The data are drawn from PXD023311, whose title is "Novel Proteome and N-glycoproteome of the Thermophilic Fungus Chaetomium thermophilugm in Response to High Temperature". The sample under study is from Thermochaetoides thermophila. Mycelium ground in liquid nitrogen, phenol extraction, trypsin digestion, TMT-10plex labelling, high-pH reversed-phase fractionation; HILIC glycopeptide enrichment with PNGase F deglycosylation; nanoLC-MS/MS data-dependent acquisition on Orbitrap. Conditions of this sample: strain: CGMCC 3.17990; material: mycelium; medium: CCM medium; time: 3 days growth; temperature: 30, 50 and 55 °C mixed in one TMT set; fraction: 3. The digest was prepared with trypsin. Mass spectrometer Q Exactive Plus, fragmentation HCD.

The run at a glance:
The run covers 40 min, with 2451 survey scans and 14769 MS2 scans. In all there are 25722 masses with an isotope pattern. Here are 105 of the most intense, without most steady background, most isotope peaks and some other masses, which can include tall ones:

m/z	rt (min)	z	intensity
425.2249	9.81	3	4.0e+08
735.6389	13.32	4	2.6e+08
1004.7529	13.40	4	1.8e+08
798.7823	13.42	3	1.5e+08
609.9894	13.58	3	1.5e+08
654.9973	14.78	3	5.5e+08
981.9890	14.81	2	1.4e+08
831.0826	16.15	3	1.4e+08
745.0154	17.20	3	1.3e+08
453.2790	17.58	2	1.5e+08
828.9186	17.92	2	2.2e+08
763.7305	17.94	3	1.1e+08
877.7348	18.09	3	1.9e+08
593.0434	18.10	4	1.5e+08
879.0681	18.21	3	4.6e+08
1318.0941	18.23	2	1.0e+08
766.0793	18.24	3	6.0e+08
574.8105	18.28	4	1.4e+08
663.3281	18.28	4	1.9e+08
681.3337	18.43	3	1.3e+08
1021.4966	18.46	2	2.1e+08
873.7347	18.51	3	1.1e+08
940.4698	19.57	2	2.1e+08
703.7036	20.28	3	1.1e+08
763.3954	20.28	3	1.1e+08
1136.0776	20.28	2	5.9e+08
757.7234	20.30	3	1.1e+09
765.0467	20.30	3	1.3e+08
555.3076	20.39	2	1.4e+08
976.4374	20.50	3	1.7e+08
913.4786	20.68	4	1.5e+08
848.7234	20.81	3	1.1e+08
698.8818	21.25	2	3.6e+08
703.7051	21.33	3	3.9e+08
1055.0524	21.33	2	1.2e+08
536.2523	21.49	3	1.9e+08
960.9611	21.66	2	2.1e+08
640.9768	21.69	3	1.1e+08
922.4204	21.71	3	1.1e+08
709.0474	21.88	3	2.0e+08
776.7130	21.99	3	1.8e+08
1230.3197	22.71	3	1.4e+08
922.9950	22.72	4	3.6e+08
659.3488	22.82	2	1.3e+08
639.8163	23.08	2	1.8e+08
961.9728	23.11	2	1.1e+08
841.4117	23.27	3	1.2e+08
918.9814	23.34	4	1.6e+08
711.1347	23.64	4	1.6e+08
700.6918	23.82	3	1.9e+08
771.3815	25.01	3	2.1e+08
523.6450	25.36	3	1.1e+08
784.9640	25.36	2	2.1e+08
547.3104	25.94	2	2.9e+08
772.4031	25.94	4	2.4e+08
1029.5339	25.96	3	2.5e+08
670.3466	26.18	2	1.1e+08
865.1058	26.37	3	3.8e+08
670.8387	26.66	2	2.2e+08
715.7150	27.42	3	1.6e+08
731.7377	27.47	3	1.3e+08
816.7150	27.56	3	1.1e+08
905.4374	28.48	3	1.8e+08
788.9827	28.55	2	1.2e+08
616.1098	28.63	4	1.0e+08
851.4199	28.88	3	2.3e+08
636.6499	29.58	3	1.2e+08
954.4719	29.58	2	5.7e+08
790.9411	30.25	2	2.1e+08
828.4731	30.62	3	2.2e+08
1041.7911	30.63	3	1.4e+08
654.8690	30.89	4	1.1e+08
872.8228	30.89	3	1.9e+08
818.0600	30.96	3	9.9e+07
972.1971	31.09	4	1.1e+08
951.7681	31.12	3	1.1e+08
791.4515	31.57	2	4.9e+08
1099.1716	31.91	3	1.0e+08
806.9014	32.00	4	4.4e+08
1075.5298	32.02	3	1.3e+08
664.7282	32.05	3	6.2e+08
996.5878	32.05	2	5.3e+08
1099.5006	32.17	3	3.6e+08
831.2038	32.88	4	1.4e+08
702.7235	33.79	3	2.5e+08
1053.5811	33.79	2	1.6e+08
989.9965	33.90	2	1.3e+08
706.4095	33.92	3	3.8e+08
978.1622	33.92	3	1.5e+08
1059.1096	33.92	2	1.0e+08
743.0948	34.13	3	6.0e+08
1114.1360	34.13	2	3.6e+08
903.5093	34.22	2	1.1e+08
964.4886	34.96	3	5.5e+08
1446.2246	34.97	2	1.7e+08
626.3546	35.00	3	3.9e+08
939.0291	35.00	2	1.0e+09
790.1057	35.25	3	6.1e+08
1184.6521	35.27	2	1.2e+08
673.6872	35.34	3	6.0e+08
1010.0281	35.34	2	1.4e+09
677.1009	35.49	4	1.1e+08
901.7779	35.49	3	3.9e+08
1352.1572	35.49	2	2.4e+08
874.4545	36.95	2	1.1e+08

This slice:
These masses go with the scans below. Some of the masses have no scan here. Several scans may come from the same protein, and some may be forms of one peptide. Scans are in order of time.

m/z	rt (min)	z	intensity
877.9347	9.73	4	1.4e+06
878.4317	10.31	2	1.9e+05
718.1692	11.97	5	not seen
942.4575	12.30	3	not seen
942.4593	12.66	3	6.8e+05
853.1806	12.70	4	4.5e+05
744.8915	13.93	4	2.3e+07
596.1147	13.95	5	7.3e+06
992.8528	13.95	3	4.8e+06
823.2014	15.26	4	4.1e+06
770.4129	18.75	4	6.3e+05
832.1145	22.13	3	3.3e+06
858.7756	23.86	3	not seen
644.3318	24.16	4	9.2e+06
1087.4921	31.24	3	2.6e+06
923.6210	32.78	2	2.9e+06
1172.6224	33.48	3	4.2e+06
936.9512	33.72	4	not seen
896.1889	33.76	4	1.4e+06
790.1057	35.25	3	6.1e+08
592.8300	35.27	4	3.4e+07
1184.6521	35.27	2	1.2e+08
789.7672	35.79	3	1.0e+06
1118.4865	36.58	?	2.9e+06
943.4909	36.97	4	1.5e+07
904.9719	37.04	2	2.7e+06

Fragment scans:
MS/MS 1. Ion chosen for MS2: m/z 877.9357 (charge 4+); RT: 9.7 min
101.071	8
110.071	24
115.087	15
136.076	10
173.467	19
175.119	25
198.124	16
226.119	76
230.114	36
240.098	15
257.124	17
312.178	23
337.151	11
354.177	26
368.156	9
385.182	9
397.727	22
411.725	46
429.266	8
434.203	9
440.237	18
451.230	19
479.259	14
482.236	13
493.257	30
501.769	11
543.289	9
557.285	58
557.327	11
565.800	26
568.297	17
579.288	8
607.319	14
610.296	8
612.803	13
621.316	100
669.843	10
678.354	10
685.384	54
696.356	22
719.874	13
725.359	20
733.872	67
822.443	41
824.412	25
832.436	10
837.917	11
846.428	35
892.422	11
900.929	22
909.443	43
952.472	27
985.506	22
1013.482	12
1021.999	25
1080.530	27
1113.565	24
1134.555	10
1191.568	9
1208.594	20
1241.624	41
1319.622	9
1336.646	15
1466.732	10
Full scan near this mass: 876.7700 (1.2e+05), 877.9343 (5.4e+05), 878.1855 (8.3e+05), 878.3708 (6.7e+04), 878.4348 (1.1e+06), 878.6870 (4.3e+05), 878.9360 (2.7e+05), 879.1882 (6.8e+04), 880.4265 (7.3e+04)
Ions assigned: 175.119 [y1 +R] | 312.178 [y2 +H] | 440.237 [y3 +Q] | 568.297 [y4 +Q] | 696.356 [y5 +Q] | 824.412 [y6 +Q] | 952.472 [y7 +Q] | 1080.530 [y8 +Q] | 1208.594 [y9 +Q] | 1336.646 [y10 +Q] | 909.443 [y14 2+] | 1021.999 [y16 2+ +PQ] | 1134.555 [y18 2+ +PQ] | 429.266 [b2 +[+229.1629]-AQ] | 557.327 [b3 +Q] | 685.384 [b4 +Q] | 822.443 [b5 +H] | 411.725 [b5 2+] | 985.506 [b6 +Y] | 493.257 [b6 2+] | 1113.565 [b7 +Q] | 557.285 [b7 2+] | 1241.624 [b8 +Q] | 621.316 [b8 2+] | 669.843 [b9 2+ +P] | 1466.732 [b10 +Q] | 733.872 [b10 2+] | 846.428 [b12 2+ +PQ] | 1191.568 [y9-NH3] | 1319.622 [y10-NH3] | 900.929 [y14-NH3 2+] | 1013.482 [y16-NH3 2+] | 612.803 [b8-NH3 2+] | 725.359 [b10-NH3 2+] | 837.917 [b12-NH3 2+] | 198.124 [internal QP-CO] | 226.119 [internal QP] | 257.124 [internal QQ] | 354.177 [internal QQP] | 385.182 [internal QQQ] | 451.230 [internal QPQP] | 482.236 [internal QQPQ] | 579.288 [internal PQPQQ] | 610.296 [internal PQQQQ] | 101.071 [Q immonium] | 110.071 [H immonium] | 136.076 [Y immonium]
Likeliest peptide: [+229.1629]-AQQQHYQQPQPQPQQQQQQQQQQQHR (confidence 0.99)
Protein: Uncharacterized protein (CTHT_0047860, G0SAU9, Chaetomium thermophilum)

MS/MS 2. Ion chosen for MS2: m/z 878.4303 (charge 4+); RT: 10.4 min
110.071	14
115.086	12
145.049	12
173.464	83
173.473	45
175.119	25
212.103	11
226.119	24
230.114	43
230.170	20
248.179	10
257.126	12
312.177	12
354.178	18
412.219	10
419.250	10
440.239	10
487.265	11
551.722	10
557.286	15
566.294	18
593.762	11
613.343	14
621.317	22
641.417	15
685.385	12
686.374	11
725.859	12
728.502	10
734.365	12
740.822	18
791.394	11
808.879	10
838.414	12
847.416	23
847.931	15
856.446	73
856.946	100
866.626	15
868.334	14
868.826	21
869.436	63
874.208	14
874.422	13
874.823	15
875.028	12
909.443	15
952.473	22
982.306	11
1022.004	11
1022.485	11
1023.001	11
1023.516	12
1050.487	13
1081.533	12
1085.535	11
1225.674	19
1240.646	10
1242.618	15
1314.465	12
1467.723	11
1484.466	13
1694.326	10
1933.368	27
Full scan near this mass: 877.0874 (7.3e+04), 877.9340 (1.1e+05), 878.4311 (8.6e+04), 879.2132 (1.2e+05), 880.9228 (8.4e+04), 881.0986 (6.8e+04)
Ions assigned: 175.119 [y1 +R] | 312.177 [y2 +H] | 440.239 [y3 +Q] | 952.473 [y7] | 909.443 [y14 2+] | 1022.004 [y16 2+ +PQ] | 685.385 [b4] | 557.286 [b7 2+ +HYQ] | 621.317 [b8 2+ +Q] | 1467.723 [b10 +PQ[+0.9840]] | 734.365 [b10 2+] | 1023.516 [b15 2+] | 725.859 [b10-NH3 2+] | 838.414 [b12-NH3 2+] | 110.071 [H immonium] | 230.170 [tag ion]
Likeliest peptide: [+229.1629]-AQQQHYQQPQ[+0.9840]PQPQQQQQQQQQQQHR as its M+1 isotope (confidence 0.80); or [+229.1629]-AQQQHYQQPQ[+0.9840]PQ[+0.9840]PQQQQQQQQQQQHR (confidence 0.05)
Protein: Uncharacterized protein (CTHT_0047860, G0SAU9, Chaetomium thermophilum)

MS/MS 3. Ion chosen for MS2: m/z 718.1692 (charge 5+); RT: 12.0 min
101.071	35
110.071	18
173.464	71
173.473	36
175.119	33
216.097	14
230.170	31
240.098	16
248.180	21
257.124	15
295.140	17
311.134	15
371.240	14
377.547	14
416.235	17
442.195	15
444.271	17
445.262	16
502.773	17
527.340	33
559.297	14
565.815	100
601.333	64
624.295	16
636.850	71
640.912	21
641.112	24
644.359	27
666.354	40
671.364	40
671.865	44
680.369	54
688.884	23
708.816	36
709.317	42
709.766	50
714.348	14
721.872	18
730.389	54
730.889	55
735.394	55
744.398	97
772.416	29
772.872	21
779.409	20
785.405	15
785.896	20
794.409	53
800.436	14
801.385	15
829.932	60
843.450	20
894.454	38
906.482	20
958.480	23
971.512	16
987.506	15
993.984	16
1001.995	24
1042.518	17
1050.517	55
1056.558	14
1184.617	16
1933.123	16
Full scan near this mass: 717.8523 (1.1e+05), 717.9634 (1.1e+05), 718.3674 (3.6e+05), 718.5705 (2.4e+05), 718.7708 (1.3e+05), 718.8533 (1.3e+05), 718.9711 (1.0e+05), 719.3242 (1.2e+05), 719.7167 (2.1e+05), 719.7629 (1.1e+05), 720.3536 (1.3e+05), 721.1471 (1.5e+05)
Ions assigned: 175.119 [y1 +R] | 371.240 [y3 +PV] | 527.340 [y4 +R] | 502.773 [y8 2+] | 666.354 [y11 2+ +AQQ] | 794.409 [y13 2+ +QQ] | 829.932 [y14 2+ +A] | 894.454 [y15 2+ +E] | 958.480 [y16 2+ +Q] | 1001.995 [y17 2+ +S] | 1050.517 [y18 2+ +P] | 416.235 [b2 +[+229.1629]-AD] | 444.271 [b4 2+ +K[+229.1629]N] | 565.815 [b6 2+ +QD] | 601.333 [b7 2+ +A] | 636.850 [b8 2+ +A] | 680.369 [b9 2+ +S] | 744.398 [b10 2+ +Q] | 987.506 [y8-NH3] | 721.872 [y12-NH3 2+] | 785.405 [y13-H2O 2+] | 785.896 [y13-NH3 2+] | 671.364 [b9-H2O 2+] | 735.394 [b10-H2O 2+] | 216.097 [internal SQ] | 257.124 [internal QQ] | 442.195 [internal PSQE] | 101.071 [Q immonium] | 110.071 [H immonium] | 230.170 [tag ion] | 671.865 [b9-H2O 2+ isotope]
Likeliest peptide: [+229.1629]-ADK[+229.1629]NQDAASQPSQEAQQAQQPQHDRPVR (confidence 0.99)
Protein: Association with the SNF1 complex (ASC) domain-containing protein (CTHT_0067750, G0SGV9, Chaetomium thermophilum)

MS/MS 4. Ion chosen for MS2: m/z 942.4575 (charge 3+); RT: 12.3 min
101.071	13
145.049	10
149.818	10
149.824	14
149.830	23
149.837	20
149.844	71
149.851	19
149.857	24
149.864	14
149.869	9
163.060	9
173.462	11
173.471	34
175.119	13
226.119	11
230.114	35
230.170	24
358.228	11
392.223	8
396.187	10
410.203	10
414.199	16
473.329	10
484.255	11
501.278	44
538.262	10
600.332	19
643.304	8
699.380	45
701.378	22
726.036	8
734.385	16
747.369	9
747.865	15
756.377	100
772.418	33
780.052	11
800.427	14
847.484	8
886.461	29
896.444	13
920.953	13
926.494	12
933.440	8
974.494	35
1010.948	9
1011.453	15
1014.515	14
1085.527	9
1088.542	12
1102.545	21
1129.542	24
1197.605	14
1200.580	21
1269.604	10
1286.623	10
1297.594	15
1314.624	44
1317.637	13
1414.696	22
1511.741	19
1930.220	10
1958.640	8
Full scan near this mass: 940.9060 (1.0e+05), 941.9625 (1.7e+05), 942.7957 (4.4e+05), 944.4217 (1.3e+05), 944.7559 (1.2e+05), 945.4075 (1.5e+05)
Ions assigned: 175.119 [y1 +R] | 501.278 [y5] | 699.380 [y7 +PT] | 800.427 [y8 +T] | 974.494 [y10 +SS] | 1102.545 [y11 +Q] | 1317.637 [y13 +SQ] | 1414.696 [y14 +P] | 1511.741 [y15 +P] | 756.377 [y15 2+] | 358.228 [b1 +[+229.1629]-Q] | 600.332 [b3 +NQ] | 701.378 [b4 +T] | 772.418 [b5 +A] | 886.461 [b6 +N] | 1014.515 [b7 +Q] | 1129.542 [b8 +N[+0.9840]] | 1200.580 [b9 +A] | 1314.624 [b10 +N] | 484.255 [y5-NH3] | 1085.527 [y11-NH3] | 747.369 [y15-H2O 2+] | 747.865 [y15-NH3 2+] | 1297.594 [b10-NH3] | 1286.623 [a10] | 226.119 [internal PGA] | 230.114 [internal QT] | 396.187 [internal NPPS] | 410.203 [internal PPSQ] | 538.262 [internal PPSQQ] | 101.071 [Q immonium] | 230.170 [tag ion]
Likeliest peptide: [+229.1629]-QNQTANQN[+0.9840]ANPPSQQSSTPTPGATR (confidence 0.98)
Protein: RRM domain-containing protein (CTHT_0002050, G0RZ83, Chaetomium thermophilum)

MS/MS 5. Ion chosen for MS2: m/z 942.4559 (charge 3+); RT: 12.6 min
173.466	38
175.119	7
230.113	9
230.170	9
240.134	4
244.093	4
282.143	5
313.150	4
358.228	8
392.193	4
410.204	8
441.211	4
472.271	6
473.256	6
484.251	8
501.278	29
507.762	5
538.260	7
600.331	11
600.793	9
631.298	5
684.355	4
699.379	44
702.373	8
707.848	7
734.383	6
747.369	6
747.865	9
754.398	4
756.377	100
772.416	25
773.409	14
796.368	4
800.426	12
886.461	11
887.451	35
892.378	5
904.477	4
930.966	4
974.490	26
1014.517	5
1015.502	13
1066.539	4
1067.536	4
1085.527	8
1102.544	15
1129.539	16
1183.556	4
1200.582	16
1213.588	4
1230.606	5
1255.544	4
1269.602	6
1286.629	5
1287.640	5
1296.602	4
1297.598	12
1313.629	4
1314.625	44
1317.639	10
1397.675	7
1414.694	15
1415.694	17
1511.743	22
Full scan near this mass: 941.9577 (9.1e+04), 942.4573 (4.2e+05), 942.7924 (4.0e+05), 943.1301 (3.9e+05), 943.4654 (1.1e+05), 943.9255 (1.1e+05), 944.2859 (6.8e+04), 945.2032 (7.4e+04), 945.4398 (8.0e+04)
The same precursor as scan 4 and at about the same time. Shared peaks include that scan's y7, y8, y10, y11, y13, y14, y15 and y15 2+.
Ions assigned: 175.119 [y1 +R] | 501.278 [y5] | 699.379 [y7 +PT] | 800.426 [y8 +T] | 887.451 [y9 +S] | 974.490 [y10 +S] | 1102.544 [y11 +Q] | 1230.606 [y12 +Q] | 1317.639 [y13 +S] | 1414.694 [y14 +P] | 707.848 [y14 2+] | 1511.743 [y15 +P] | 756.377 [y15 2+] | 358.228 [b1 +[+229.1629]-Q] | 472.271 [b2 +N] | 600.331 [b3 +Q] | 772.416 [b5 +TA] | 886.461 [b6 +N] | 1014.517 [b7 +Q] | 1129.539 [b8 +N[+0.9840]] | 1200.582 [b9 +A] | 1314.625 [b10 +N] | 484.251 [y5-NH3] | 1085.527 [y11-NH3] | 1213.588 [y12-NH3] | 1397.675 [y14-NH3] | 747.369 [y15-H2O 2+] | 747.865 [y15-NH3 2+] | 684.355 [b4-NH3] | 754.398 [b5-H2O] | 1183.556 [b9-NH3] | 1296.602 [b10-H2O] | 1297.598 [b10-NH3] | 1286.629 [a10] | 230.113 [internal QT] | 244.093 [internal QN[+0.9840]] | 282.143 [internal PPS] | 313.150 [internal PSQ] | 410.204 [internal PPSQ] | 441.211 [internal PSQQ] | 538.260 [internal PPSQQ] | 230.170 [tag ion] | 1287.640 [a10 isotope] | 1415.694 [y14 isotope]
Likeliest peptide: [+229.1629]-QNQTANQN[+0.9840]ANPPSQQSSTPTPGATR (confidence 0.90); or [+229.1629]-QNQTANQ[+0.9840]NANPPSQQSSTPTPGATR (confidence 0.05)
Protein: RRM domain-containing protein (CTHT_0002050, G0RZ83, Chaetomium thermophilum)

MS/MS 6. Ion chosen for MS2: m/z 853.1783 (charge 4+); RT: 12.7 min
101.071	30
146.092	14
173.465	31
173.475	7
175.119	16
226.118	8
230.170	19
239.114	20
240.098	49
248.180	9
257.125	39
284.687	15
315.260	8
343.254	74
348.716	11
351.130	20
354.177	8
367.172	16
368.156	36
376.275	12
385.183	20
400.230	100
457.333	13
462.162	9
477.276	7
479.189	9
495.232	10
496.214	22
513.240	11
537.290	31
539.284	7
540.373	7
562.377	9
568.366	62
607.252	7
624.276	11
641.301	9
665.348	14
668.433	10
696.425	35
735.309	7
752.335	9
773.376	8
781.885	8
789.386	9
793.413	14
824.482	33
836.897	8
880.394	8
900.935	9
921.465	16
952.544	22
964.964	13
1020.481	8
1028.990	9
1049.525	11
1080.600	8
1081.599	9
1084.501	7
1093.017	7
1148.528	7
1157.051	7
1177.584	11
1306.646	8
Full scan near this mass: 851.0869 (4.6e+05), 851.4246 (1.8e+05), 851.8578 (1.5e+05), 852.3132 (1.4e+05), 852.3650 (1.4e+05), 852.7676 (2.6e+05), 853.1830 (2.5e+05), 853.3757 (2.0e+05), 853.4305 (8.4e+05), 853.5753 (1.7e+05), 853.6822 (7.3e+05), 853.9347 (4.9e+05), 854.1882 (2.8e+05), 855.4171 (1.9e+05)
Ions assigned: 175.119 [y1 +R] | 400.230 [y4 +PGA] | 537.290 [y5 +H] | 665.348 [y6 +Q] | 793.413 [y7 +Q] | 921.465 [y8 +Q] | 1049.525 [y9 +Q] | 1177.584 [y10 +Q] | 343.254 [b1 +[+229.1629]-L] | 568.366 [b3 +PQ] | 696.425 [b4 +Q] | 824.482 [b5 +Q] | 952.544 [b6 +Q] | 1080.600 [b7 +Q] | 836.897 [y14-NH3 2+] | 900.935 [y15-NH3 2+] | 964.964 [y16-NH3 2+] | 1028.990 [y17-NH3 2+] | 1093.017 [y18-NH3 2+] | 1157.051 [y19-NH3 2+] | 315.260 [a1] | 540.373 [a3] | 668.433 [a4] | 226.118 [internal PQ] | 257.125 [internal QQ] | 354.177 [internal PQQ] | 385.183 [internal QQQ] | 513.240 [internal QQQQ] | 101.071 [Q immonium] | 230.170 [tag ion] | 1081.599 [b7 isotope]
Likeliest peptide: [+229.1629]-LPQQQQQQQQQQQQQQQQQQQHPGAR (confidence 0.99)
Protein: non-specific serine/threonine protein kinase (CTHT_0044110, G0S907, Chaetomium thermophilum)

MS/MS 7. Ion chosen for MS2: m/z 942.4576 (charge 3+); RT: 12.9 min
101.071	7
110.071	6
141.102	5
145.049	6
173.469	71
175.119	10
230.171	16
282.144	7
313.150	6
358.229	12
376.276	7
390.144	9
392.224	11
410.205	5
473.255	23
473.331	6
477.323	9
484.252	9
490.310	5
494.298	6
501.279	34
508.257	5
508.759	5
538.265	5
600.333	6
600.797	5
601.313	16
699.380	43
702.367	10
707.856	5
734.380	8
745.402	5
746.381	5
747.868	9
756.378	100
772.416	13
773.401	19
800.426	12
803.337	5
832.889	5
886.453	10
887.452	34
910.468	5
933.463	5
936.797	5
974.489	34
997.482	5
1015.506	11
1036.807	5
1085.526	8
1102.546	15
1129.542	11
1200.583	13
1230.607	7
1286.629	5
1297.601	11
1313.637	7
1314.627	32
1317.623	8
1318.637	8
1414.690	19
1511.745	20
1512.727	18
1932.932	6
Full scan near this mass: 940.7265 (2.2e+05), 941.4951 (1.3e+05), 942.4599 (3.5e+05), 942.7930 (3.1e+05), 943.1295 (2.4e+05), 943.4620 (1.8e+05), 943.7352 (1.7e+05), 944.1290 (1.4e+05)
Same precursor as scan 4. A modification may sit on another residue here, which would move the fragments between the two sites. Shared peaks include scan 4's y7, y8, y10, y11, y13, y14, y15 and y15 2+.
Ions assigned: 175.119 [y1 +R] | 501.279 [y5] | 699.380 [y7 +PT] | 800.426 [y8 +T] | 974.489 [y10 +SS] | 1102.546 [y11 +Q] | 1230.607 [y12 +Q] | 1317.623 [y13 +S] | 1414.690 [y14 +P] | 707.856 [y14 2+] | 1511.745 [y15 +P] | 756.378 [y15 2+] | 358.229 [b1 +[+229.1629]-Q] | 473.255 [b2 +N[+0.9840]] | 601.313 [b3 +Q] | 702.367 [b4 +T] | 773.401 [b5 +A] | 887.452 [b6 +N] | 1015.506 [b7 +Q] | 1129.542 [b8 +N] | 1200.583 [b9 +A] | 1314.627 [b10 +N] | 484.252 [y5-NH3] | 1085.526 [y11-NH3] | 747.868 [y15-NH3 2+] | 997.482 [b7-H2O] | 1297.601 [b10-NH3] | 745.402 [a5] | 1286.629 [a10] | 282.144 [internal PPS] | 313.150 [internal PSQ] | 410.205 [internal PPSQ] | 538.265 [internal PPSQQ] | 101.071 [Q immonium] | 230.171 [tag ion] | 1318.637 [y13 isotope]
Likeliest peptide: [+229.1629]-QN[+0.9840]QTANQNANPPSQQSSTPTPGATR (confidence 0.98)
Protein: RRM domain-containing protein (CTHT_0002050, G0RZ83, Chaetomium thermophilum)

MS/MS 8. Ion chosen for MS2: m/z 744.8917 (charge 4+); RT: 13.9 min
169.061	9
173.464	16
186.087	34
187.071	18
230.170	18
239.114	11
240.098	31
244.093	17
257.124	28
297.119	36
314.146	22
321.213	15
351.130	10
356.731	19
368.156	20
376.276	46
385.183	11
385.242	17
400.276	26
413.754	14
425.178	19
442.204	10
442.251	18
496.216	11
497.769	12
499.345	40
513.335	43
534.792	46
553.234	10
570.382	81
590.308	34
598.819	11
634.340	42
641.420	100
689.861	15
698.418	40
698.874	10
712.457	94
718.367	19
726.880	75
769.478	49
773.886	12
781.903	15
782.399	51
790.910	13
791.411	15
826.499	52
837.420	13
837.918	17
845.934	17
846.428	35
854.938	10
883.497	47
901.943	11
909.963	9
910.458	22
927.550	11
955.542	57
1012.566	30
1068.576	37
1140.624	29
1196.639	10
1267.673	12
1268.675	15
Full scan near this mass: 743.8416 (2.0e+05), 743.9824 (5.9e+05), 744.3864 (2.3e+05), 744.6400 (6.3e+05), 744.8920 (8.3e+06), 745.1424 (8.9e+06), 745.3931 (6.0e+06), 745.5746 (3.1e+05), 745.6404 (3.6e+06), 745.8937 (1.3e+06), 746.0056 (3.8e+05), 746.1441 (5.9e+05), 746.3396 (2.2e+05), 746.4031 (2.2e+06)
Ions assigned: 376.276 [y1 +K[+229.1629]] | 513.335 [y2 +H] | 698.418 [y4 +GQ] | 883.497 [y6 +GQ] | 442.251 [y6 2+] | 1068.576 [y8 +GQ] | 534.792 [y8 2+] | 1196.639 [y9 +Q] | 598.819 [y9 2+] | 1267.673 [y10 +A] | 634.340 [y10 2+] | 726.880 [y12 2+ +GQ] | 790.910 [y13 2+ +Q] | 854.938 [y14 2+ +Q] | 400.276 [b2 +[+229.1629]-AV] | 499.345 [b3 +V] | 570.382 [b4 +A] | 641.420 [b5 +A] | 712.457 [b6 +A] | 769.478 [b7 +G] | 826.499 [b8 +G] | 955.542 [b9 +E] | 1012.566 [b10 +G] | 1140.624 [b11 +Q] | 1268.675 [b12 +Q] | 497.769 [y7-NH3 2+] | 590.308 [y9-NH3 2+] | 689.861 [y11-NH3 2+] | 718.367 [y12-NH3 2+] | 782.399 [y13-NH3 2+] | 846.428 [y14-NH3 2+] | 910.458 [y15-NH3 2+] | 927.550 [a9] | 169.061 [internal GE-H2O] | 186.087 [internal GQ] | 187.071 [internal GE] | 244.093 [internal GGE] | 257.124 [internal QQ] | 314.146 [internal GQQ] | 385.183 [internal QQQ] | 442.204 [internal GQQQ] | 230.170 [tag ion] | 791.411 [y13 2+ isotope]
Likeliest peptide: [+229.1629]-AVVAAAGGEGQQQQGQAQGQGQGQHK[+229.1629] (confidence 0.99)
Protein: RRM domain-containing protein (CTHT_0002050, G0RZ83, Chaetomium thermophilum)

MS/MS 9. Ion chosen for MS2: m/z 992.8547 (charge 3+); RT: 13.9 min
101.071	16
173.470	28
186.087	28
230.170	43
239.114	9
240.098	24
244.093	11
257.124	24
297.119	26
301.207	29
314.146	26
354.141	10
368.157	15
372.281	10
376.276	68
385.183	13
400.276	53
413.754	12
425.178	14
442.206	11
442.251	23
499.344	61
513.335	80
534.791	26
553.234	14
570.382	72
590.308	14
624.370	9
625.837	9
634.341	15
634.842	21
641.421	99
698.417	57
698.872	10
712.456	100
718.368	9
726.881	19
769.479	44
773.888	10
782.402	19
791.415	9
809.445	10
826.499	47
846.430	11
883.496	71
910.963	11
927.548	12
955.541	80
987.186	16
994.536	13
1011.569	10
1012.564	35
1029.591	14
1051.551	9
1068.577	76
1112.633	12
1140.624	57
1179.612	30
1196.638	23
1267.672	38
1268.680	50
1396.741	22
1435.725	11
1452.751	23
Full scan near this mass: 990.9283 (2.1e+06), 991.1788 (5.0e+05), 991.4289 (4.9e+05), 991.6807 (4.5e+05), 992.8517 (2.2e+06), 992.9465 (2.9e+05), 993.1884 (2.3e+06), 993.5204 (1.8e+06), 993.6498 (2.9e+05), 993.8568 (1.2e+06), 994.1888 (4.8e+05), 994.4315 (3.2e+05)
Same neutral mass as scan 8, at another charge and at about the same time. The peaks in common include scan 8's y6, y6 2+, y8, y8 2+, y9, y10, y10 2+ and y12 2+.
Ions assigned: 376.276 [y1 +K[+229.1629]] | 513.335 [y2 +H] | 698.417 [y4 +GQ] | 883.496 [y6 +GQ] | 442.251 [y6 2+] | 1068.577 [y8 +GQ] | 534.791 [y8 2+] | 1196.638 [y9 +Q] | 1267.672 [y10 +A] | 634.341 [y10 2+] | 1452.751 [y12 +GQ] | 726.881 [y12 2+] | 301.207 [b1 +[+229.1629]-A] | 400.276 [b2 +V] | 499.344 [b3 +V] | 570.382 [b4 +A] | 641.421 [b5 +A] | 712.456 [b6 +A] | 769.479 [b7 +G] | 826.499 [b8 +G] | 955.541 [b9 +E] | 1012.564 [b10 +G] | 1140.624 [b11 +Q] | 1268.680 [b12 +Q] | 1396.741 [b13 +Q] | 624.370 [y3-NH3] | 809.445 [y5-NH3] | 1051.551 [y8-NH3] | 1179.612 [y9-NH3] | 590.308 [y9-NH3 2+] | 1435.725 [y12-NH3] | 718.368 [y12-NH3 2+] | 782.402 [y13-NH3 2+] | 846.430 [y14-NH3 2+] | 372.281 [a2] | 927.548 [a9] | 1112.633 [a11] | 987.186 [precursor-NH3 3+] | 186.087 [internal GQ] | 244.093 [internal GGE] | 257.124 [internal QQ] | 314.146 [internal GQQ] | 385.183 [internal QQQ] | 442.206 [internal GQQQ] | 101.071 [Q immonium] | 230.170 [tag ion] | 634.842 [y10 2+ isotope]
Likeliest peptide: [+229.1629]-AVVAAAGGEGQQQQGQAQGQGQGQHK[+229.1629] (confidence 0.99)
Protein: RRM domain-containing protein (CTHT_0002050, G0RZ83, Chaetomium thermophilum)

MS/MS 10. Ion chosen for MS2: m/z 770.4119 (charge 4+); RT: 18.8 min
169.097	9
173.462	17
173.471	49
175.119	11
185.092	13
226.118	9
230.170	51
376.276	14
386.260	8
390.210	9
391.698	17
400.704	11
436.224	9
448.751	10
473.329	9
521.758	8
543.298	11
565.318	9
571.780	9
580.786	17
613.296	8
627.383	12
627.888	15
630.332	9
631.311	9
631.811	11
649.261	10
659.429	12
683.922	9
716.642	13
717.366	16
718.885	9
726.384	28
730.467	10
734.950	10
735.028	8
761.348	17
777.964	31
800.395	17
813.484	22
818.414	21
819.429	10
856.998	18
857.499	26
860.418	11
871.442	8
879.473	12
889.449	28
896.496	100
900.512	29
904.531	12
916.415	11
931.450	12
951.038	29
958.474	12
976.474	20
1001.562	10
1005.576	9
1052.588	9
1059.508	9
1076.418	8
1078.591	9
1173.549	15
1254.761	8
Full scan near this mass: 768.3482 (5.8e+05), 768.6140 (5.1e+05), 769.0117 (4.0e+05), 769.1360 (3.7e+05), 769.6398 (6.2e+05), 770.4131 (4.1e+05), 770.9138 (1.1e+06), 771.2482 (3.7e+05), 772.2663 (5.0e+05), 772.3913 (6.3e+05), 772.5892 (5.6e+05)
Ions assigned: 175.119 [y1 +R] | 896.496 [y8] | 448.751 [y8 2+] | 627.383 [y9 2+ +K[+229.1629]] | 683.922 [y10 2+ +L] | 777.964 [y12 2+ +ST] | 813.484 [y13 2+ +A] | 856.998 [y14 2+ +S] | 900.512 [y15 2+ +S] | 951.038 [y16 2+ +T] | 1001.562 [y17 2+ +T] | 543.298 [b3 +[+229.1629]-PSE] | 630.332 [b4 +S] | 717.366 [b5 +S] | 818.414 [b6 +T] | 889.449 [b7 +A] | 976.474 [b8 +S] | 879.473 [y8-NH3] | 800.395 [b6-H2O] | 871.442 [b7-H2O] | 958.474 [b8-H2O] | 1059.508 [b9-H2O] | 386.260 [a2] | 659.429 [internal STLK[+229.1629]] | 230.170 [tag ion] | 627.888 [y9 2+ isotope] | 857.499 [y14 2+ isotope]
Likeliest peptide: [+229.1629]-PSESSTASTTTSSASTLK[+229.1629]PPVTQAQR (confidence 0.99)
Protein: Putative rab guanyl-nucleotide exchange factor (CTHT_0000130, G0RXR6, Chaetomium thermophilum)

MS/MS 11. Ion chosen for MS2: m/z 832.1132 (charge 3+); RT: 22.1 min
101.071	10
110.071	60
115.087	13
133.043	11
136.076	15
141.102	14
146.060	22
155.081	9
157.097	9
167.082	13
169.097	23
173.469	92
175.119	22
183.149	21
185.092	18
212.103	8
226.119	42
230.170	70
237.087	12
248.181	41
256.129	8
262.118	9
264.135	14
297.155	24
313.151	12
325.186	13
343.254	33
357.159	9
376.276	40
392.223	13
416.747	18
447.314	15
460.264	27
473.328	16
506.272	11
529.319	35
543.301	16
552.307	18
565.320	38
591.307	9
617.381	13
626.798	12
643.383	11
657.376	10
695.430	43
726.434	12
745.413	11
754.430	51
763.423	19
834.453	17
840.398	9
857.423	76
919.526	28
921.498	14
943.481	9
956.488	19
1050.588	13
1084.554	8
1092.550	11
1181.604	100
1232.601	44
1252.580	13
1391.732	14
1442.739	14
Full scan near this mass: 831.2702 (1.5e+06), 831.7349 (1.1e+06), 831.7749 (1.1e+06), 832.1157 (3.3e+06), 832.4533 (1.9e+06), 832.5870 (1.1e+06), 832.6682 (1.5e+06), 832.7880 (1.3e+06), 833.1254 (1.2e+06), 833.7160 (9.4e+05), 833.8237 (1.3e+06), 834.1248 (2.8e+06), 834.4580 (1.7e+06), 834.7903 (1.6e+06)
Ions assigned: 175.119 [y1 +R] | 857.423 [y8] | 956.488 [y9 +V] | 1084.554 [y10 +Q] | 1181.604 [y11 +P] | 591.307 [y11 2+] | 1391.732 [y13 +PI] | 343.254 [b1 +[+229.1629]-I] | 695.430 [b5] | 416.747 [b6 2+ +H] | 919.526 [b7 +S] | 460.264 [b7 2+] | 552.307 [b9 2+ +PS] | 657.376 [b11 2+ +PI] | 840.398 [y8-NH3] | 543.301 [b9-H2O 2+] | 256.129 [internal SPA] | 325.186 [internal PQV] | 101.071 [Q immonium] | 110.071 [H immonium] | 230.170 [tag ion]
Likeliest peptide: [+229.1629]-IPSPAHSPSPIPQVPQQSGGQR (confidence 0.90)
Protein: MIF4G domain-containing protein (CTHT_0071550, G0SFP0, Chaetomium thermophilum)

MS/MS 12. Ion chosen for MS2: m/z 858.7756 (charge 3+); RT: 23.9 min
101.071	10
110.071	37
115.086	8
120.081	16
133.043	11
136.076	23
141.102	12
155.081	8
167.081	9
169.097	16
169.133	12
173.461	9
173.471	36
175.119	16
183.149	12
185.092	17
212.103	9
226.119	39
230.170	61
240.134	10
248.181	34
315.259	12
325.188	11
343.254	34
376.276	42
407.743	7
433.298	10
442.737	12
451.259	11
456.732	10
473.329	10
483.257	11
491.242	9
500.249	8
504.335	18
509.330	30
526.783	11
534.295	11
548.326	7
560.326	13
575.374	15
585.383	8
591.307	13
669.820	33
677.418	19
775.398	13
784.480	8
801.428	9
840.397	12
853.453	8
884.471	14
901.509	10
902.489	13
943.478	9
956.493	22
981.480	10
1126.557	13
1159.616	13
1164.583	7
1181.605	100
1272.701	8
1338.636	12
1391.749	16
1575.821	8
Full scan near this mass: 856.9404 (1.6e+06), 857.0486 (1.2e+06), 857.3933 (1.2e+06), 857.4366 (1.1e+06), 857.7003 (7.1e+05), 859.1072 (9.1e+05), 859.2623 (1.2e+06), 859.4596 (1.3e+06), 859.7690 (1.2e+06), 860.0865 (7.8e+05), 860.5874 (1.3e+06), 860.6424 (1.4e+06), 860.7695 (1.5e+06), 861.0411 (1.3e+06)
Against scan 11, this peptide measures about 79.99 Da heavier. The peaks in common include that scan's b1, y1, y9, y11, y11 2+ and y13. Moved by the same mass, divided by the ion's charge: scan 11's b6 2+ to 456.732, b7 2+ to 500.249.
Ions assigned: 175.119 [y1 +R] | 956.493 [y9] | 1181.605 [y11 +PQ] | 591.307 [y11 2+] | 1391.749 [y13 +PI] | 1575.821 [y15 +PS] | 343.254 [b1 +[+229.1629]-I] | 775.398 [b5] | 456.732 [b6 2+ +H] | 500.249 [b7 2+ +S] | 840.397 [y8-NH3] | 1164.583 [y11-NH3] | 509.330 [b3-H3PO4] | 677.418 [b5-H3PO4] | 407.743 [b6-H3PO4 2+] | 901.509 [b7-H3PO4] | 981.480 [b7-H2O] | 451.259 [b7-H3PO4 2+] | 491.242 [b7-H2O 2+] | 315.259 [a1] | 325.188 [internal PQV] | 101.071 [Q immonium] | 110.071 [H immonium] | 230.170 [tag ion]
Likeliest peptide: [+229.1629]-IPS[+79.9663]PAHSPSPIPQVPQQSGGQR (confidence 0.90)
Protein: MIF4G domain-containing protein (CTHT_0071550, G0SFP0, Chaetomium thermophilum)

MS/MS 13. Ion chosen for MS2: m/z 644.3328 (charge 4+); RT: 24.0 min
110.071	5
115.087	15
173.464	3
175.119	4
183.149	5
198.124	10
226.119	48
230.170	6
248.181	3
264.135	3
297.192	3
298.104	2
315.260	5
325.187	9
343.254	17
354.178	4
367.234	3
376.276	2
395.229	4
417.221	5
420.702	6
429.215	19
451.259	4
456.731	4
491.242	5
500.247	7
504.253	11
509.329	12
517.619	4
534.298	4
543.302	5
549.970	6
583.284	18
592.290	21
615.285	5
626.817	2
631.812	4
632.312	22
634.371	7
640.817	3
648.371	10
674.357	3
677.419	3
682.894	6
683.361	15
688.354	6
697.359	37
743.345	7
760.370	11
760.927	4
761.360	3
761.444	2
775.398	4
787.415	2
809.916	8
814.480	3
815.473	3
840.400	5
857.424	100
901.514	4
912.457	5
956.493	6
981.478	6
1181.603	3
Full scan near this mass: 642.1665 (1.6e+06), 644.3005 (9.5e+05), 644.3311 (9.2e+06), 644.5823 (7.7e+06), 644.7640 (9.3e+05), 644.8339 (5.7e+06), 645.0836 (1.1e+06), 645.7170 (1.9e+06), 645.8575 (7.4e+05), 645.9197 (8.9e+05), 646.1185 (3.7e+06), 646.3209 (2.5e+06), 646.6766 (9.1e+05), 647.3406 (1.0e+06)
Same neutral mass as scan 12, at another charge and at about the same time. Recurring here: scan 12's b1, b5, b6 2+, b7 2+, y1, y9 and y11.
Ions assigned: 175.119 [y1 +R] | 417.221 [y4 +GGQ] | 504.253 [y5 +S] | 632.312 [y6 +Q] | 760.370 [y7 +Q] | 857.424 [y8 +P] | 429.215 [y8 2+] | 956.493 [y9 +V] | 1181.603 [y11 +PQ] | 343.254 [b1 +[+229.1629]-I] | 775.398 [b5] | 912.457 [b6 +H] | 456.731 [b6 2+] | 500.247 [b7 2+ +S] | 592.290 [b9 2+ +PS] | 640.817 [b10 2+ +P] | 697.359 [b11 2+ +I] | 809.916 [b13 2+ +PQ] | 615.285 [y6-NH3] | 743.345 [y7-NH3] | 840.400 [y8-NH3] | 420.702 [y8-NH3 2+] | 509.329 [b3-H3PO4] | 677.419 [b5-H3PO4] | 814.480 [b6-H3PO4] | 901.514 [b7-H3PO4] | 981.478 [b7-H2O] | 451.259 [b7-H3PO4 2+] | 491.242 [b7-H2O 2+] | 543.302 [b9-H3PO4 2+] | 583.284 [b9-H2O 2+] | 631.812 [b10-H2O 2+] | 648.371 [b11-H3PO4 2+] | 688.354 [b11-H2O 2+] | 760.927 [b13-H3PO4 2+] | 315.260 [a1] | 198.124 [internal PQ-CO] | 226.119 [internal PQ] | 325.187 [internal PQV] | 354.178 [internal PQQ] | 395.229 [internal PSPI] | 110.071 [H immonium] | 230.170 [tag ion]
Likeliest peptide: [+229.1629]-IPS[+79.9663]PAHSPSPIPQVPQQSGGQR (confidence 0.98)
Protein: MIF4G domain-containing protein (CTHT_0071550, G0SFP0, Chaetomium thermophilum)

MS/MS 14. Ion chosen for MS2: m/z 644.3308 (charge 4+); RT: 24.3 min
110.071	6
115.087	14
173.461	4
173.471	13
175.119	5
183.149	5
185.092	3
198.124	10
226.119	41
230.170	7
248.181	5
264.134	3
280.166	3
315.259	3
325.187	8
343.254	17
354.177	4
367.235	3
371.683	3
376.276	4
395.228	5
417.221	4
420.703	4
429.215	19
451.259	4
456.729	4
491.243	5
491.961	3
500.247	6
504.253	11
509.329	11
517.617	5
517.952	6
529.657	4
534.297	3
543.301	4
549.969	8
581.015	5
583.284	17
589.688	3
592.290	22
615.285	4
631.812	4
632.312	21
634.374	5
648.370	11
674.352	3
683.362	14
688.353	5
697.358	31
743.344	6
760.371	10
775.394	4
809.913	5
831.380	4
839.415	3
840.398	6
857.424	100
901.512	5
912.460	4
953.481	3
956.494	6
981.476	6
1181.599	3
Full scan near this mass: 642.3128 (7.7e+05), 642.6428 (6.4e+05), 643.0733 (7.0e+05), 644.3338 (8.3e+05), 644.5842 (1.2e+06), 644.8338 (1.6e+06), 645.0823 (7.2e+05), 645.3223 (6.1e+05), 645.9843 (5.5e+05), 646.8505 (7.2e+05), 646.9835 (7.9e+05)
Same precursor as scan 13 and at about the same time. Recurring here: scan 13's y4, y5, y6, y7, y8, y8 2+, y9 and y11.
Ions assigned: 175.119 [y1 +R] | 417.221 [y4 +GGQ] | 504.253 [y5 +S] | 632.312 [y6 +Q] | 760.371 [y7 +Q] | 857.424 [y8 +P] | 429.215 [y8 2+] | 956.494 [y9 +V] | 1181.599 [y11 +PQ] | 343.254 [b1 +[+229.1629]-I] | 775.394 [b5] | 912.460 [b6 +H] | 456.729 [b6 2+] | 500.247 [b7 2+ +S] | 592.290 [b9 2+ +PS] | 697.358 [b11 2+ +PI] | 809.913 [b13 2+ +PQ] | 615.285 [y6-NH3] | 743.344 [y7-NH3] | 371.683 [y7-H2O 2+] | 839.415 [y8-H2O] | 840.398 [y8-NH3] | 420.703 [y8-NH3 2+] | 509.329 [b3-H3PO4] | 901.512 [b7-H3PO4] | 981.476 [b7-H2O] | 451.259 [b7-H3PO4 2+] | 491.243 [b7-H2O 2+] | 543.301 [b9-H3PO4 2+] | 583.284 [b9-H2O 2+] | 631.812 [b10-H2O 2+] | 648.370 [b11-H3PO4 2+] | 688.353 [b11-H2O 2+] | 315.259 [a1] | 185.092 [internal SP] | 198.124 [internal PQ-CO] | 226.119 [internal PQ] | 325.187 [internal PQV] | 354.177 [internal PQQ] | 395.228 [internal PSPI] | 110.071 [H immonium] | 230.170 [tag ion]
Likeliest peptide: [+229.1629]-IPS[+79.9663]PAHSPSPIPQVPQQSGGQR (confidence 0.98)
Protein: MIF4G domain-containing protein (CTHT_0071550, G0SFP0, Chaetomium thermophilum)

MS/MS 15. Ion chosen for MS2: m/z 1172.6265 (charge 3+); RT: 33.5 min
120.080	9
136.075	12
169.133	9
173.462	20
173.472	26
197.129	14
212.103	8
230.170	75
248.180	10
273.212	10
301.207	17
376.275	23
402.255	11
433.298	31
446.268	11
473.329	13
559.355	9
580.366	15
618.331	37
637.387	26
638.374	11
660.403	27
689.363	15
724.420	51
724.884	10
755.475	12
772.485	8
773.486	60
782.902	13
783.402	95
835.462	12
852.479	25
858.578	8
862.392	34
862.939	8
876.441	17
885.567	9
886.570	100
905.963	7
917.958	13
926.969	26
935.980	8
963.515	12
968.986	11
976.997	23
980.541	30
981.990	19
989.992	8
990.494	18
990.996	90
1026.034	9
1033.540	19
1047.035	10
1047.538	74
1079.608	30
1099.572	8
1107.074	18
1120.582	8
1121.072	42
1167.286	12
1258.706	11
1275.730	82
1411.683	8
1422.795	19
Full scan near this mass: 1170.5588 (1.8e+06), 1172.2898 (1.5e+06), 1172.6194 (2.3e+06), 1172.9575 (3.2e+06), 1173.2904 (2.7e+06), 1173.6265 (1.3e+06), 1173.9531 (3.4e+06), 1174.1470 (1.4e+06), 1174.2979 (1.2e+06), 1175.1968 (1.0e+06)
Ions assigned: 376.275 [y1 +K[+229.1629]] | 433.298 [y2 +G] | 580.366 [y3 +F] | 637.387 [y4 +G] | 724.420 [y5 +S] | 852.479 [y6 +Q] | 980.541 [y7 +Q] | 1079.608 [y8 +V] | 1275.730 [y10 +PV] | 1422.795 [y11 +F] | 1033.540 [y16 2+] | 301.207 [b1 +[+229.1629]-A] | 402.255 [b2 +T] | 618.331 [b4 +TD] | 862.392 [b6 +ED] | 689.363 [b9 2+ +ASK[+229.1629]] | 724.884 [b10 2+ +A] | 989.992 [b14 2+] | 963.515 [y7-NH3] | 1258.706 [y10-NH3] | 273.212 [a1] | 120.080 [F immonium] | 230.170 [tag ion] | 990.494 [b14 2+ isotope] | 990.996 [b14 2+ 2nd isotope]
Likeliest peptide: [+229.1629]-ATTDEDASK[+229.1629]AN[+0.9840]WTQLFPVVQQSGFGK[+229.1629] as its M+2 isotope (confidence 0.50); or [+229.1629]-ATTDEDASK[+229.1629]ANWTQLFPVVQQSGFGK[+229.1629] as its M+3 isotope (confidence 0.20); or [+229.1629]-ATTDEDASK[+229.1629]ANWTQ[+0.9840]LFPVVQQSGFGK[+229.1629] as its M+2 isotope (confidence 0.20)
Protein: Copper acquisition factor BIM1-like domain-containing protein (CTHT_0039950, G0S8Q3, Chaetomium thermophilum)

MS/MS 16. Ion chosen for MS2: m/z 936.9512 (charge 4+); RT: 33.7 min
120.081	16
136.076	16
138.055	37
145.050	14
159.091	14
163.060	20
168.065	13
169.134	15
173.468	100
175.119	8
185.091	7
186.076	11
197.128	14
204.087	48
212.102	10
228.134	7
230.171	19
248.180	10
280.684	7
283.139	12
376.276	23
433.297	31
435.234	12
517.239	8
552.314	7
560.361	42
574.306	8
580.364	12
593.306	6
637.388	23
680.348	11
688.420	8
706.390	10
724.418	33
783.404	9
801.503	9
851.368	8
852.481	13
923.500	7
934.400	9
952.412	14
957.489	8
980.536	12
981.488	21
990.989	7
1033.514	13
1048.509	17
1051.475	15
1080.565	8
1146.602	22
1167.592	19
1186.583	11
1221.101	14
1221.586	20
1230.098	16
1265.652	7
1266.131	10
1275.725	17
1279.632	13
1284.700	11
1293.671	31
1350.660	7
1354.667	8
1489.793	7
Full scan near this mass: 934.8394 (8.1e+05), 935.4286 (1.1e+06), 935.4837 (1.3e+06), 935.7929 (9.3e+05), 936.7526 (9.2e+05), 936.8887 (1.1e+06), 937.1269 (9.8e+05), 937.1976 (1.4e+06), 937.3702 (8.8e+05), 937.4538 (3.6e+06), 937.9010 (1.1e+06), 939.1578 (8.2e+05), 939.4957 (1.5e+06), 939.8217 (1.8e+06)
Ions assigned: no assignments
Likeliest peptide: no reliable match

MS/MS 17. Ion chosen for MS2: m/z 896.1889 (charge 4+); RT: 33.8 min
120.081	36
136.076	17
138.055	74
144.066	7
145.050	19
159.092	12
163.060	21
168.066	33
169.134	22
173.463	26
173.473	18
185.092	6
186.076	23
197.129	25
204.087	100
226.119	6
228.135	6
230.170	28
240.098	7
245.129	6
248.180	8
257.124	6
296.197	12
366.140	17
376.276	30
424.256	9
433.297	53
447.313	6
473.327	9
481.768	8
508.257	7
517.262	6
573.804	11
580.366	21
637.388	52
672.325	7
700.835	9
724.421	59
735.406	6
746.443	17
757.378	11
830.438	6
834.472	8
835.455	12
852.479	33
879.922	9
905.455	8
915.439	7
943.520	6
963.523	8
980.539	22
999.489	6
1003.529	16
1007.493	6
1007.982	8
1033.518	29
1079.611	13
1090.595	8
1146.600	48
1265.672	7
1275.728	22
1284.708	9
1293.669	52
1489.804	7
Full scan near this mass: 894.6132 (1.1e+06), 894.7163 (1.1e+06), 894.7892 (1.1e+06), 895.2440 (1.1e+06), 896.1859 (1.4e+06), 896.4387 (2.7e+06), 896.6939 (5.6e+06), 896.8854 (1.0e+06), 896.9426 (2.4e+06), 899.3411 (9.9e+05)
Ions assigned: no assignments
Likeliest peptide: not identified

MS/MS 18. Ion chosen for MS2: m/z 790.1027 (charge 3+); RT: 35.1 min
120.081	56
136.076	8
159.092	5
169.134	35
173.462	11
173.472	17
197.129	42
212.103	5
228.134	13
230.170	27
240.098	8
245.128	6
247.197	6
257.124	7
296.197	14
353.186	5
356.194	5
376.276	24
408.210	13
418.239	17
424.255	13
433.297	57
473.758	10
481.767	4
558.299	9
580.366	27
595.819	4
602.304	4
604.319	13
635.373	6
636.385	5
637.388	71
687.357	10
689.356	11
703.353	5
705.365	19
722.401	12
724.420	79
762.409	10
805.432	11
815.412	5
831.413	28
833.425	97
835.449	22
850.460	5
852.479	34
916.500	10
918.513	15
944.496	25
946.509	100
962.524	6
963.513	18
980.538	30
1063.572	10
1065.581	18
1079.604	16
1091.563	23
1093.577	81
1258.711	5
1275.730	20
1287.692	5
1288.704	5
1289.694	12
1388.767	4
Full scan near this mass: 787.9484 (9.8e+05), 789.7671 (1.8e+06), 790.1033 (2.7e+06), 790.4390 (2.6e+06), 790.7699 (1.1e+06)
Ions assigned: 376.276 [y1 +K[+229.1629]] | 433.297 [y2 +G] | 580.366 [y3 +F] | 637.388 [y4 +G] | 724.420 [y5 +S] | 852.479 [y6 +Q] | 980.538 [y7 +Q] | 1079.604 [y8 +V] | 1275.730 [y10 +PV] | 703.353 [b4] | 831.413 [b5 +Q] | 944.496 [b6 +L] | 1091.563 [b7 +F] | 1287.692 [b9 +PV] | 835.449 [y6-NH3] | 962.524 [y7-H2O] | 963.513 [y7-NH3] | 481.767 [y7-H2O 2+] | 1258.711 [y10-NH3] | 1063.572 [a7] | 169.134 [internal PV-CO] | 197.129 [internal PV] | 228.134 [internal VQ] | 245.128 [internal FP] | 257.124 [internal QQ] | 296.197 [internal PVV] | 356.194 [internal VQQ] | 424.255 [internal PVVQ] | 120.081 [F immonium] | 159.092 [W immonium] | 230.170 [tag ion] | 1288.704 [b9 isotope]
Likeliest peptide: [+229.1629]-AN[+0.9840]WTQLFPVVQQSGFGK[+229.1629] as its M+2 isotope (confidence 0.90)
Protein: Copper acquisition factor BIM1-like domain-containing protein (CTHT_0039950, G0S8Q3, Chaetomium thermophilum)

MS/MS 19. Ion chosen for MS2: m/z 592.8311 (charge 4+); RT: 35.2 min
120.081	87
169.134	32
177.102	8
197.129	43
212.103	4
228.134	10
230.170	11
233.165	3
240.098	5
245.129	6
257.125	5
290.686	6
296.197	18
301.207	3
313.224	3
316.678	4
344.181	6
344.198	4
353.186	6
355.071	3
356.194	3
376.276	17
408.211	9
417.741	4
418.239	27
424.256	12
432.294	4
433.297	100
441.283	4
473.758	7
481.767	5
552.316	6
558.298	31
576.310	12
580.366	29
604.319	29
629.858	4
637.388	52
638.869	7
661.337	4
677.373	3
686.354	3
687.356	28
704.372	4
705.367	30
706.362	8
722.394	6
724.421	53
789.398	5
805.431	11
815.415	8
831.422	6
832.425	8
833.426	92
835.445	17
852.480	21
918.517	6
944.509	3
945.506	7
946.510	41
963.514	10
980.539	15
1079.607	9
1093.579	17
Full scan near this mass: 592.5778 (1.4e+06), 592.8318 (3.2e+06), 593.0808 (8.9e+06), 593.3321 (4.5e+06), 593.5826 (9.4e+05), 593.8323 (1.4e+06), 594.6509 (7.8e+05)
Ions assigned: 376.276 [y1 +K[+229.1629]] | 433.297 [y2 +G] | 580.366 [y3 +F] | 290.686 [y3 2+] | 637.388 [y4 +G] | 724.421 [y5 +S] | 852.480 [y6 +Q] | 980.539 [y7 +Q] | 1079.607 [y8 +V] | 301.207 [b1 +[+229.1629]-A] | 831.422 [b5] | 944.509 [b6 +L] | 835.445 [y6-NH3] | 417.741 [y6-H2O 2+] | 963.514 [y7-NH3] | 481.767 [y7-H2O 2+] | 629.858 [y10-NH3 2+] | 169.134 [internal PV-CO] | 197.129 [internal PV] | 228.134 [internal VQ] | 245.129 [internal FP] | 257.125 [internal QQ] | 296.197 [internal PVV] | 344.198 [internal FPV] | 356.194 [internal VQQ] | 424.256 [internal PVVQ] | 552.316 [internal PVVQQ] | 120.081 [F immonium] | 230.170 [tag ion] | 418.239 [y6-H2O 2+ isotope] | 832.425 [b5 isotope] | 833.426 [b5 2nd isotope] | 945.506 [b6 isotope] | 946.510 [b6 2nd isotope]
Likeliest peptide: [+229.1629]-AN[+0.9840]WTQLFPVVQQSGFGK[+229.1629] as its M+2 isotope (confidence 0.65); or [+229.1629]-ANWTQ[+0.9840]LFPVVQQSGFGK[+229.1629] as its M+2 isotope (confidence 0.25)
Protein: Copper acquisition factor BIM1-like domain-containing protein (CTHT_0039950, G0S8Q3, Chaetomium thermophilum)

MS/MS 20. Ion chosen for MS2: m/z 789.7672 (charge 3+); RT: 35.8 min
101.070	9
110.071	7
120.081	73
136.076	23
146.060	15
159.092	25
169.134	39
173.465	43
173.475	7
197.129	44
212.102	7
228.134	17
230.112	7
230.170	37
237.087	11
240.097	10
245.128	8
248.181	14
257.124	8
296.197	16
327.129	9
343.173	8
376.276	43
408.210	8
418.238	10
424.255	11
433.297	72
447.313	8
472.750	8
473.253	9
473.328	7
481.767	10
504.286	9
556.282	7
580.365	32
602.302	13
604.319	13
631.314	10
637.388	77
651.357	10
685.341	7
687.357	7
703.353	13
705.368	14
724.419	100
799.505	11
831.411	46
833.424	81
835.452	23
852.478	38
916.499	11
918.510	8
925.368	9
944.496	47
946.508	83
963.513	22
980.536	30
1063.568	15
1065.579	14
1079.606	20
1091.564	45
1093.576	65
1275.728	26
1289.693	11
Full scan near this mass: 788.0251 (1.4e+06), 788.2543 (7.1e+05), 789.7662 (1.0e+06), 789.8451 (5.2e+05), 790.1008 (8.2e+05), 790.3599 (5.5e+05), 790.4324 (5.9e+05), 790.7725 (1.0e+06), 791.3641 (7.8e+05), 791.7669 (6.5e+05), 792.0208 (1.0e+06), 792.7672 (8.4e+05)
Ions assigned: 376.276 [y1 +K[+229.1629]] | 433.297 [y2 +G] | 580.365 [y3 +F] | 637.388 [y4 +G] | 724.419 [y5 +S] | 852.478 [y6 +Q] | 980.536 [y7 +Q] | 1079.606 [y8 +V] | 1275.728 [y10 +PV] | 703.353 [b4] | 831.411 [b5 +Q] | 944.496 [b6 +L] | 1091.564 [b7 +F] | 835.452 [y6-NH3] | 963.513 [y7-NH3] | 481.767 [y7-H2O 2+] | 169.134 [internal PV-CO] | 197.129 [internal PV] | 212.102 [internal TQ-H2O] | 228.134 [internal VQ] | 230.112 [internal TQ] | 245.128 [internal FP] | 257.124 [internal QQ] | 296.197 [internal PVV] | 424.255 [internal PVVQ] | 101.070 [Q immonium] | 120.081 [F immonium] | 159.092 [W immonium] | 230.170 [tag ion]
Likeliest peptide: [+229.1629]-AN[+0.9840]WTQLFPVVQQSGFGK[+229.1629] as its M+1 isotope (confidence 0.90)
Protein: Copper acquisition factor BIM1-like domain-containing protein (CTHT_0039950, G0S8Q3, Chaetomium thermophilum)

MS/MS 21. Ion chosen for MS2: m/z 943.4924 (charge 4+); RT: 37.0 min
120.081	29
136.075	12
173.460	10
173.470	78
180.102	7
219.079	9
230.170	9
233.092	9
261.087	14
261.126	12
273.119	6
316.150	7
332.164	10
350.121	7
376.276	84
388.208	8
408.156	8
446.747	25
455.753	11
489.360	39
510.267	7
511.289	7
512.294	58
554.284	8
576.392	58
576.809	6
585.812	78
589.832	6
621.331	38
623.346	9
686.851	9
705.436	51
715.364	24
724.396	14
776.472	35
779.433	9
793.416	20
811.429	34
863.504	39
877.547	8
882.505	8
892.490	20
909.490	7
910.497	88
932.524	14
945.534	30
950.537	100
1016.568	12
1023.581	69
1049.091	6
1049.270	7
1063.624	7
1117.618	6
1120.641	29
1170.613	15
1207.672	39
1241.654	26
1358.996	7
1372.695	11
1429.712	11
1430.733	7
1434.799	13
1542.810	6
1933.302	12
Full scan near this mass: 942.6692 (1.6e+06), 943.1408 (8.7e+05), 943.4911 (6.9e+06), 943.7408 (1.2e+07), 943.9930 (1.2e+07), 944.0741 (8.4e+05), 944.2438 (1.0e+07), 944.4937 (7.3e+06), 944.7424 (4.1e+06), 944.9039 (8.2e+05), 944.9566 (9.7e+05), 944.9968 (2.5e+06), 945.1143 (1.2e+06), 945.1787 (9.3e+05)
Ions assigned: 376.276 [y1 +K[+229.1629]] | 489.360 [y2 +L] | 576.392 [y3 +S] | 705.436 [y4 +E] | 776.472 [y5 +A] | 863.504 [y6 +S] | 950.537 [y7 +S] | 1063.624 [y8 +I] | 1120.641 [y9 +G] | 1207.672 [y10 +S] | 1434.799 [y12 +NL] | 932.524 [y7-H2O] | 273.119 [internal SAN] | 316.150 [internal TDV] | 332.164 [internal LM[+15.9949]A] | 350.121 [internal M[+15.9949]AM] | 120.081 [F immonium] | 136.075 [Y immonium] | 230.170 [tag ion]
Likeliest peptide: [+229.1629]-YN[+0.9840]LTSVLM[+15.9949]AMGITDVFSSSANLSGISSAESLK[+229.1629] as its M+2 isotope (confidence 0.55); or [+229.1629]-YNLTSVLM[+15.9949]AMGITDVFSSSANLSGISSAESLK[+229.1629] as its M+3 isotope (confidence 0.20); or [+229.1629]-YNLTSVLMAM[+15.9949]GITDVFSSSANLSGISSAESLK[+229.1629] as its M+3 isotope (confidence 0.10)
Protein: Ovalbumin (SERPINB14, P01012, Gallus gallus), a common contaminant

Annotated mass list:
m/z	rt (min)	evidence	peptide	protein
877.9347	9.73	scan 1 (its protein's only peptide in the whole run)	[+229.1629]-AQQQHYQQPQPQPQQQQQQQQQQQHR	Uncharacterized protein (G0SAU9) (rests on one peptide)
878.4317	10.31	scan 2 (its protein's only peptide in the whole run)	[+229.1629]-AQQQHYQQPQ[+0.9840]PQPQQQQQQQQQQQHR as its M+1 isotope (modification uncertain)	Uncharacterized protein (G0SAU9) (rests on one peptide)
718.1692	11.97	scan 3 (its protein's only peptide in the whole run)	[+229.1629]-ADK[+229.1629]NQDAASQPSQEAQQAQQPQHDRPVR	Association with the SNF1 complex (ASC) domain-containing protein (G0SGV9) (rests on one peptide)
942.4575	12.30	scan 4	[+229.1629]-QNQTANQN[+0.9840]ANPPSQQSSTPTPGATR	RRM domain-containing protein (G0RZ83)
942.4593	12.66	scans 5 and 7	[+229.1629]-QN[+0.9840]QTANQNANPPSQQSSTPTPGATR	RRM domain-containing protein (G0RZ83)
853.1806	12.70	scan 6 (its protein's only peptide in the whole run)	[+229.1629]-LPQQQQQQQQQQQQQQQQQQQHPGAR	non-specific serine/threonine protein kinase (G0S907) (rests on one peptide)
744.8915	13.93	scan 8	[+229.1629]-AVVAAAGGEGQQQQGQAQGQGQGQHK[+229.1629]	RRM domain-containing protein (G0RZ83)
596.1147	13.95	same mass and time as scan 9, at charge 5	[+229.1629]-AVVAAAGGEGQQQQGQAQGQGQGQHK[+229.1629]	RRM domain-containing protein (G0RZ83)
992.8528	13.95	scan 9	[+229.1629]-AVVAAAGGEGQQQQGQAQGQGQGQHK[+229.1629]	RRM domain-containing protein (G0RZ83)
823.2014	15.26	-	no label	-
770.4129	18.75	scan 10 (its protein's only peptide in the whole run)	[+229.1629]-PSESSTASTTTSSASTLK[+229.1629]PPVTQAQR	Putative rab guanyl-nucleotide exchange factor (G0RXR6) (rests on one peptide)
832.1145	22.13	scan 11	[+229.1629]-IPSPAHSPSPIPQVPQQSGGQR	MIF4G domain-containing protein (G0SFP0)
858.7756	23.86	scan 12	[+229.1629]-IPS[+79.9663]PAHSPSPIPQVPQQSGGQR	MIF4G domain-containing protein (G0SFP0)
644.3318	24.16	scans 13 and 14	[+229.1629]-IPS[+79.9663]PAHSPSPIPQVPQQSGGQR	MIF4G domain-containing protein (G0SFP0)
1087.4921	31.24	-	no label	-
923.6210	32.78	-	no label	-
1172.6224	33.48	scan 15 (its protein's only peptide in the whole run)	[+229.1629]-ATTDEDASK[+229.1629]AN[+0.9840]WTQLFPVVQQSGFGK[+229.1629] as its M+2 isotope (uncertain)	Copper acquisition factor BIM1-like domain-containing protein (G0S8Q3) (rests on one peptide)
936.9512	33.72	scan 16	no label	-
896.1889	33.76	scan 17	no label	-
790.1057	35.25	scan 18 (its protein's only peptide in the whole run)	[+229.1629]-AN[+0.9840]WTQLFPVVQQSGFGK[+229.1629] as its M+2 isotope	Copper acquisition factor BIM1-like domain-containing protein (G0S8Q3) (rests on one peptide)
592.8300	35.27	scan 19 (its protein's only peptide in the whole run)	[+229.1629]-AN[+0.9840]WTQLFPVVQQSGFGK[+229.1629] as its M+2 isotope (uncertain)	Copper acquisition factor BIM1-like domain-containing protein (G0S8Q3) (rests on one peptide)
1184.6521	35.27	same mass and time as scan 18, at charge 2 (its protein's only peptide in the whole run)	[+229.1629]-AN[+0.9840]WTQLFPVVQQSGFGK[+229.1629] as its M+2 isotope	Copper acquisition factor BIM1-like domain-containing protein (G0S8Q3) (rests on one peptide)
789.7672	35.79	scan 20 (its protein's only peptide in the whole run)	[+229.1629]-AN[+0.9840]WTQLFPVVQQSGFGK[+229.1629] as its M+1 isotope	Copper acquisition factor BIM1-like domain-containing protein (G0S8Q3) (rests on one peptide)
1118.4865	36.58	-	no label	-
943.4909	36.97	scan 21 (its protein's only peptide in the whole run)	[+229.1629]-YN[+0.9840]LTSVLM[+15.9949]AMGITDVFSSSANLSGISSAESLK[+229.1629] as its M+2 isotope (modification uncertain)	SERPINB14 of Gallus gallus, a contaminant (rests on one peptide)
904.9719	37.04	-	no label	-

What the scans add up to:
- Scans 4, 5, 7, 8 and 9: 2 peptides of RRM domain-containing protein (CTHT_0002050, G0RZ83, Chaetomium thermophilum). These scans cover residues 534-558 and 716-741 of its 805 residues.
- Scans 15, 18, 19 and 20: 2 peptides of Copper acquisition factor BIM1-like domain-containing protein (CTHT_0039950, G0S8Q3, Chaetomium thermophilum). These scans cover residues 82-107 of its 230 residues.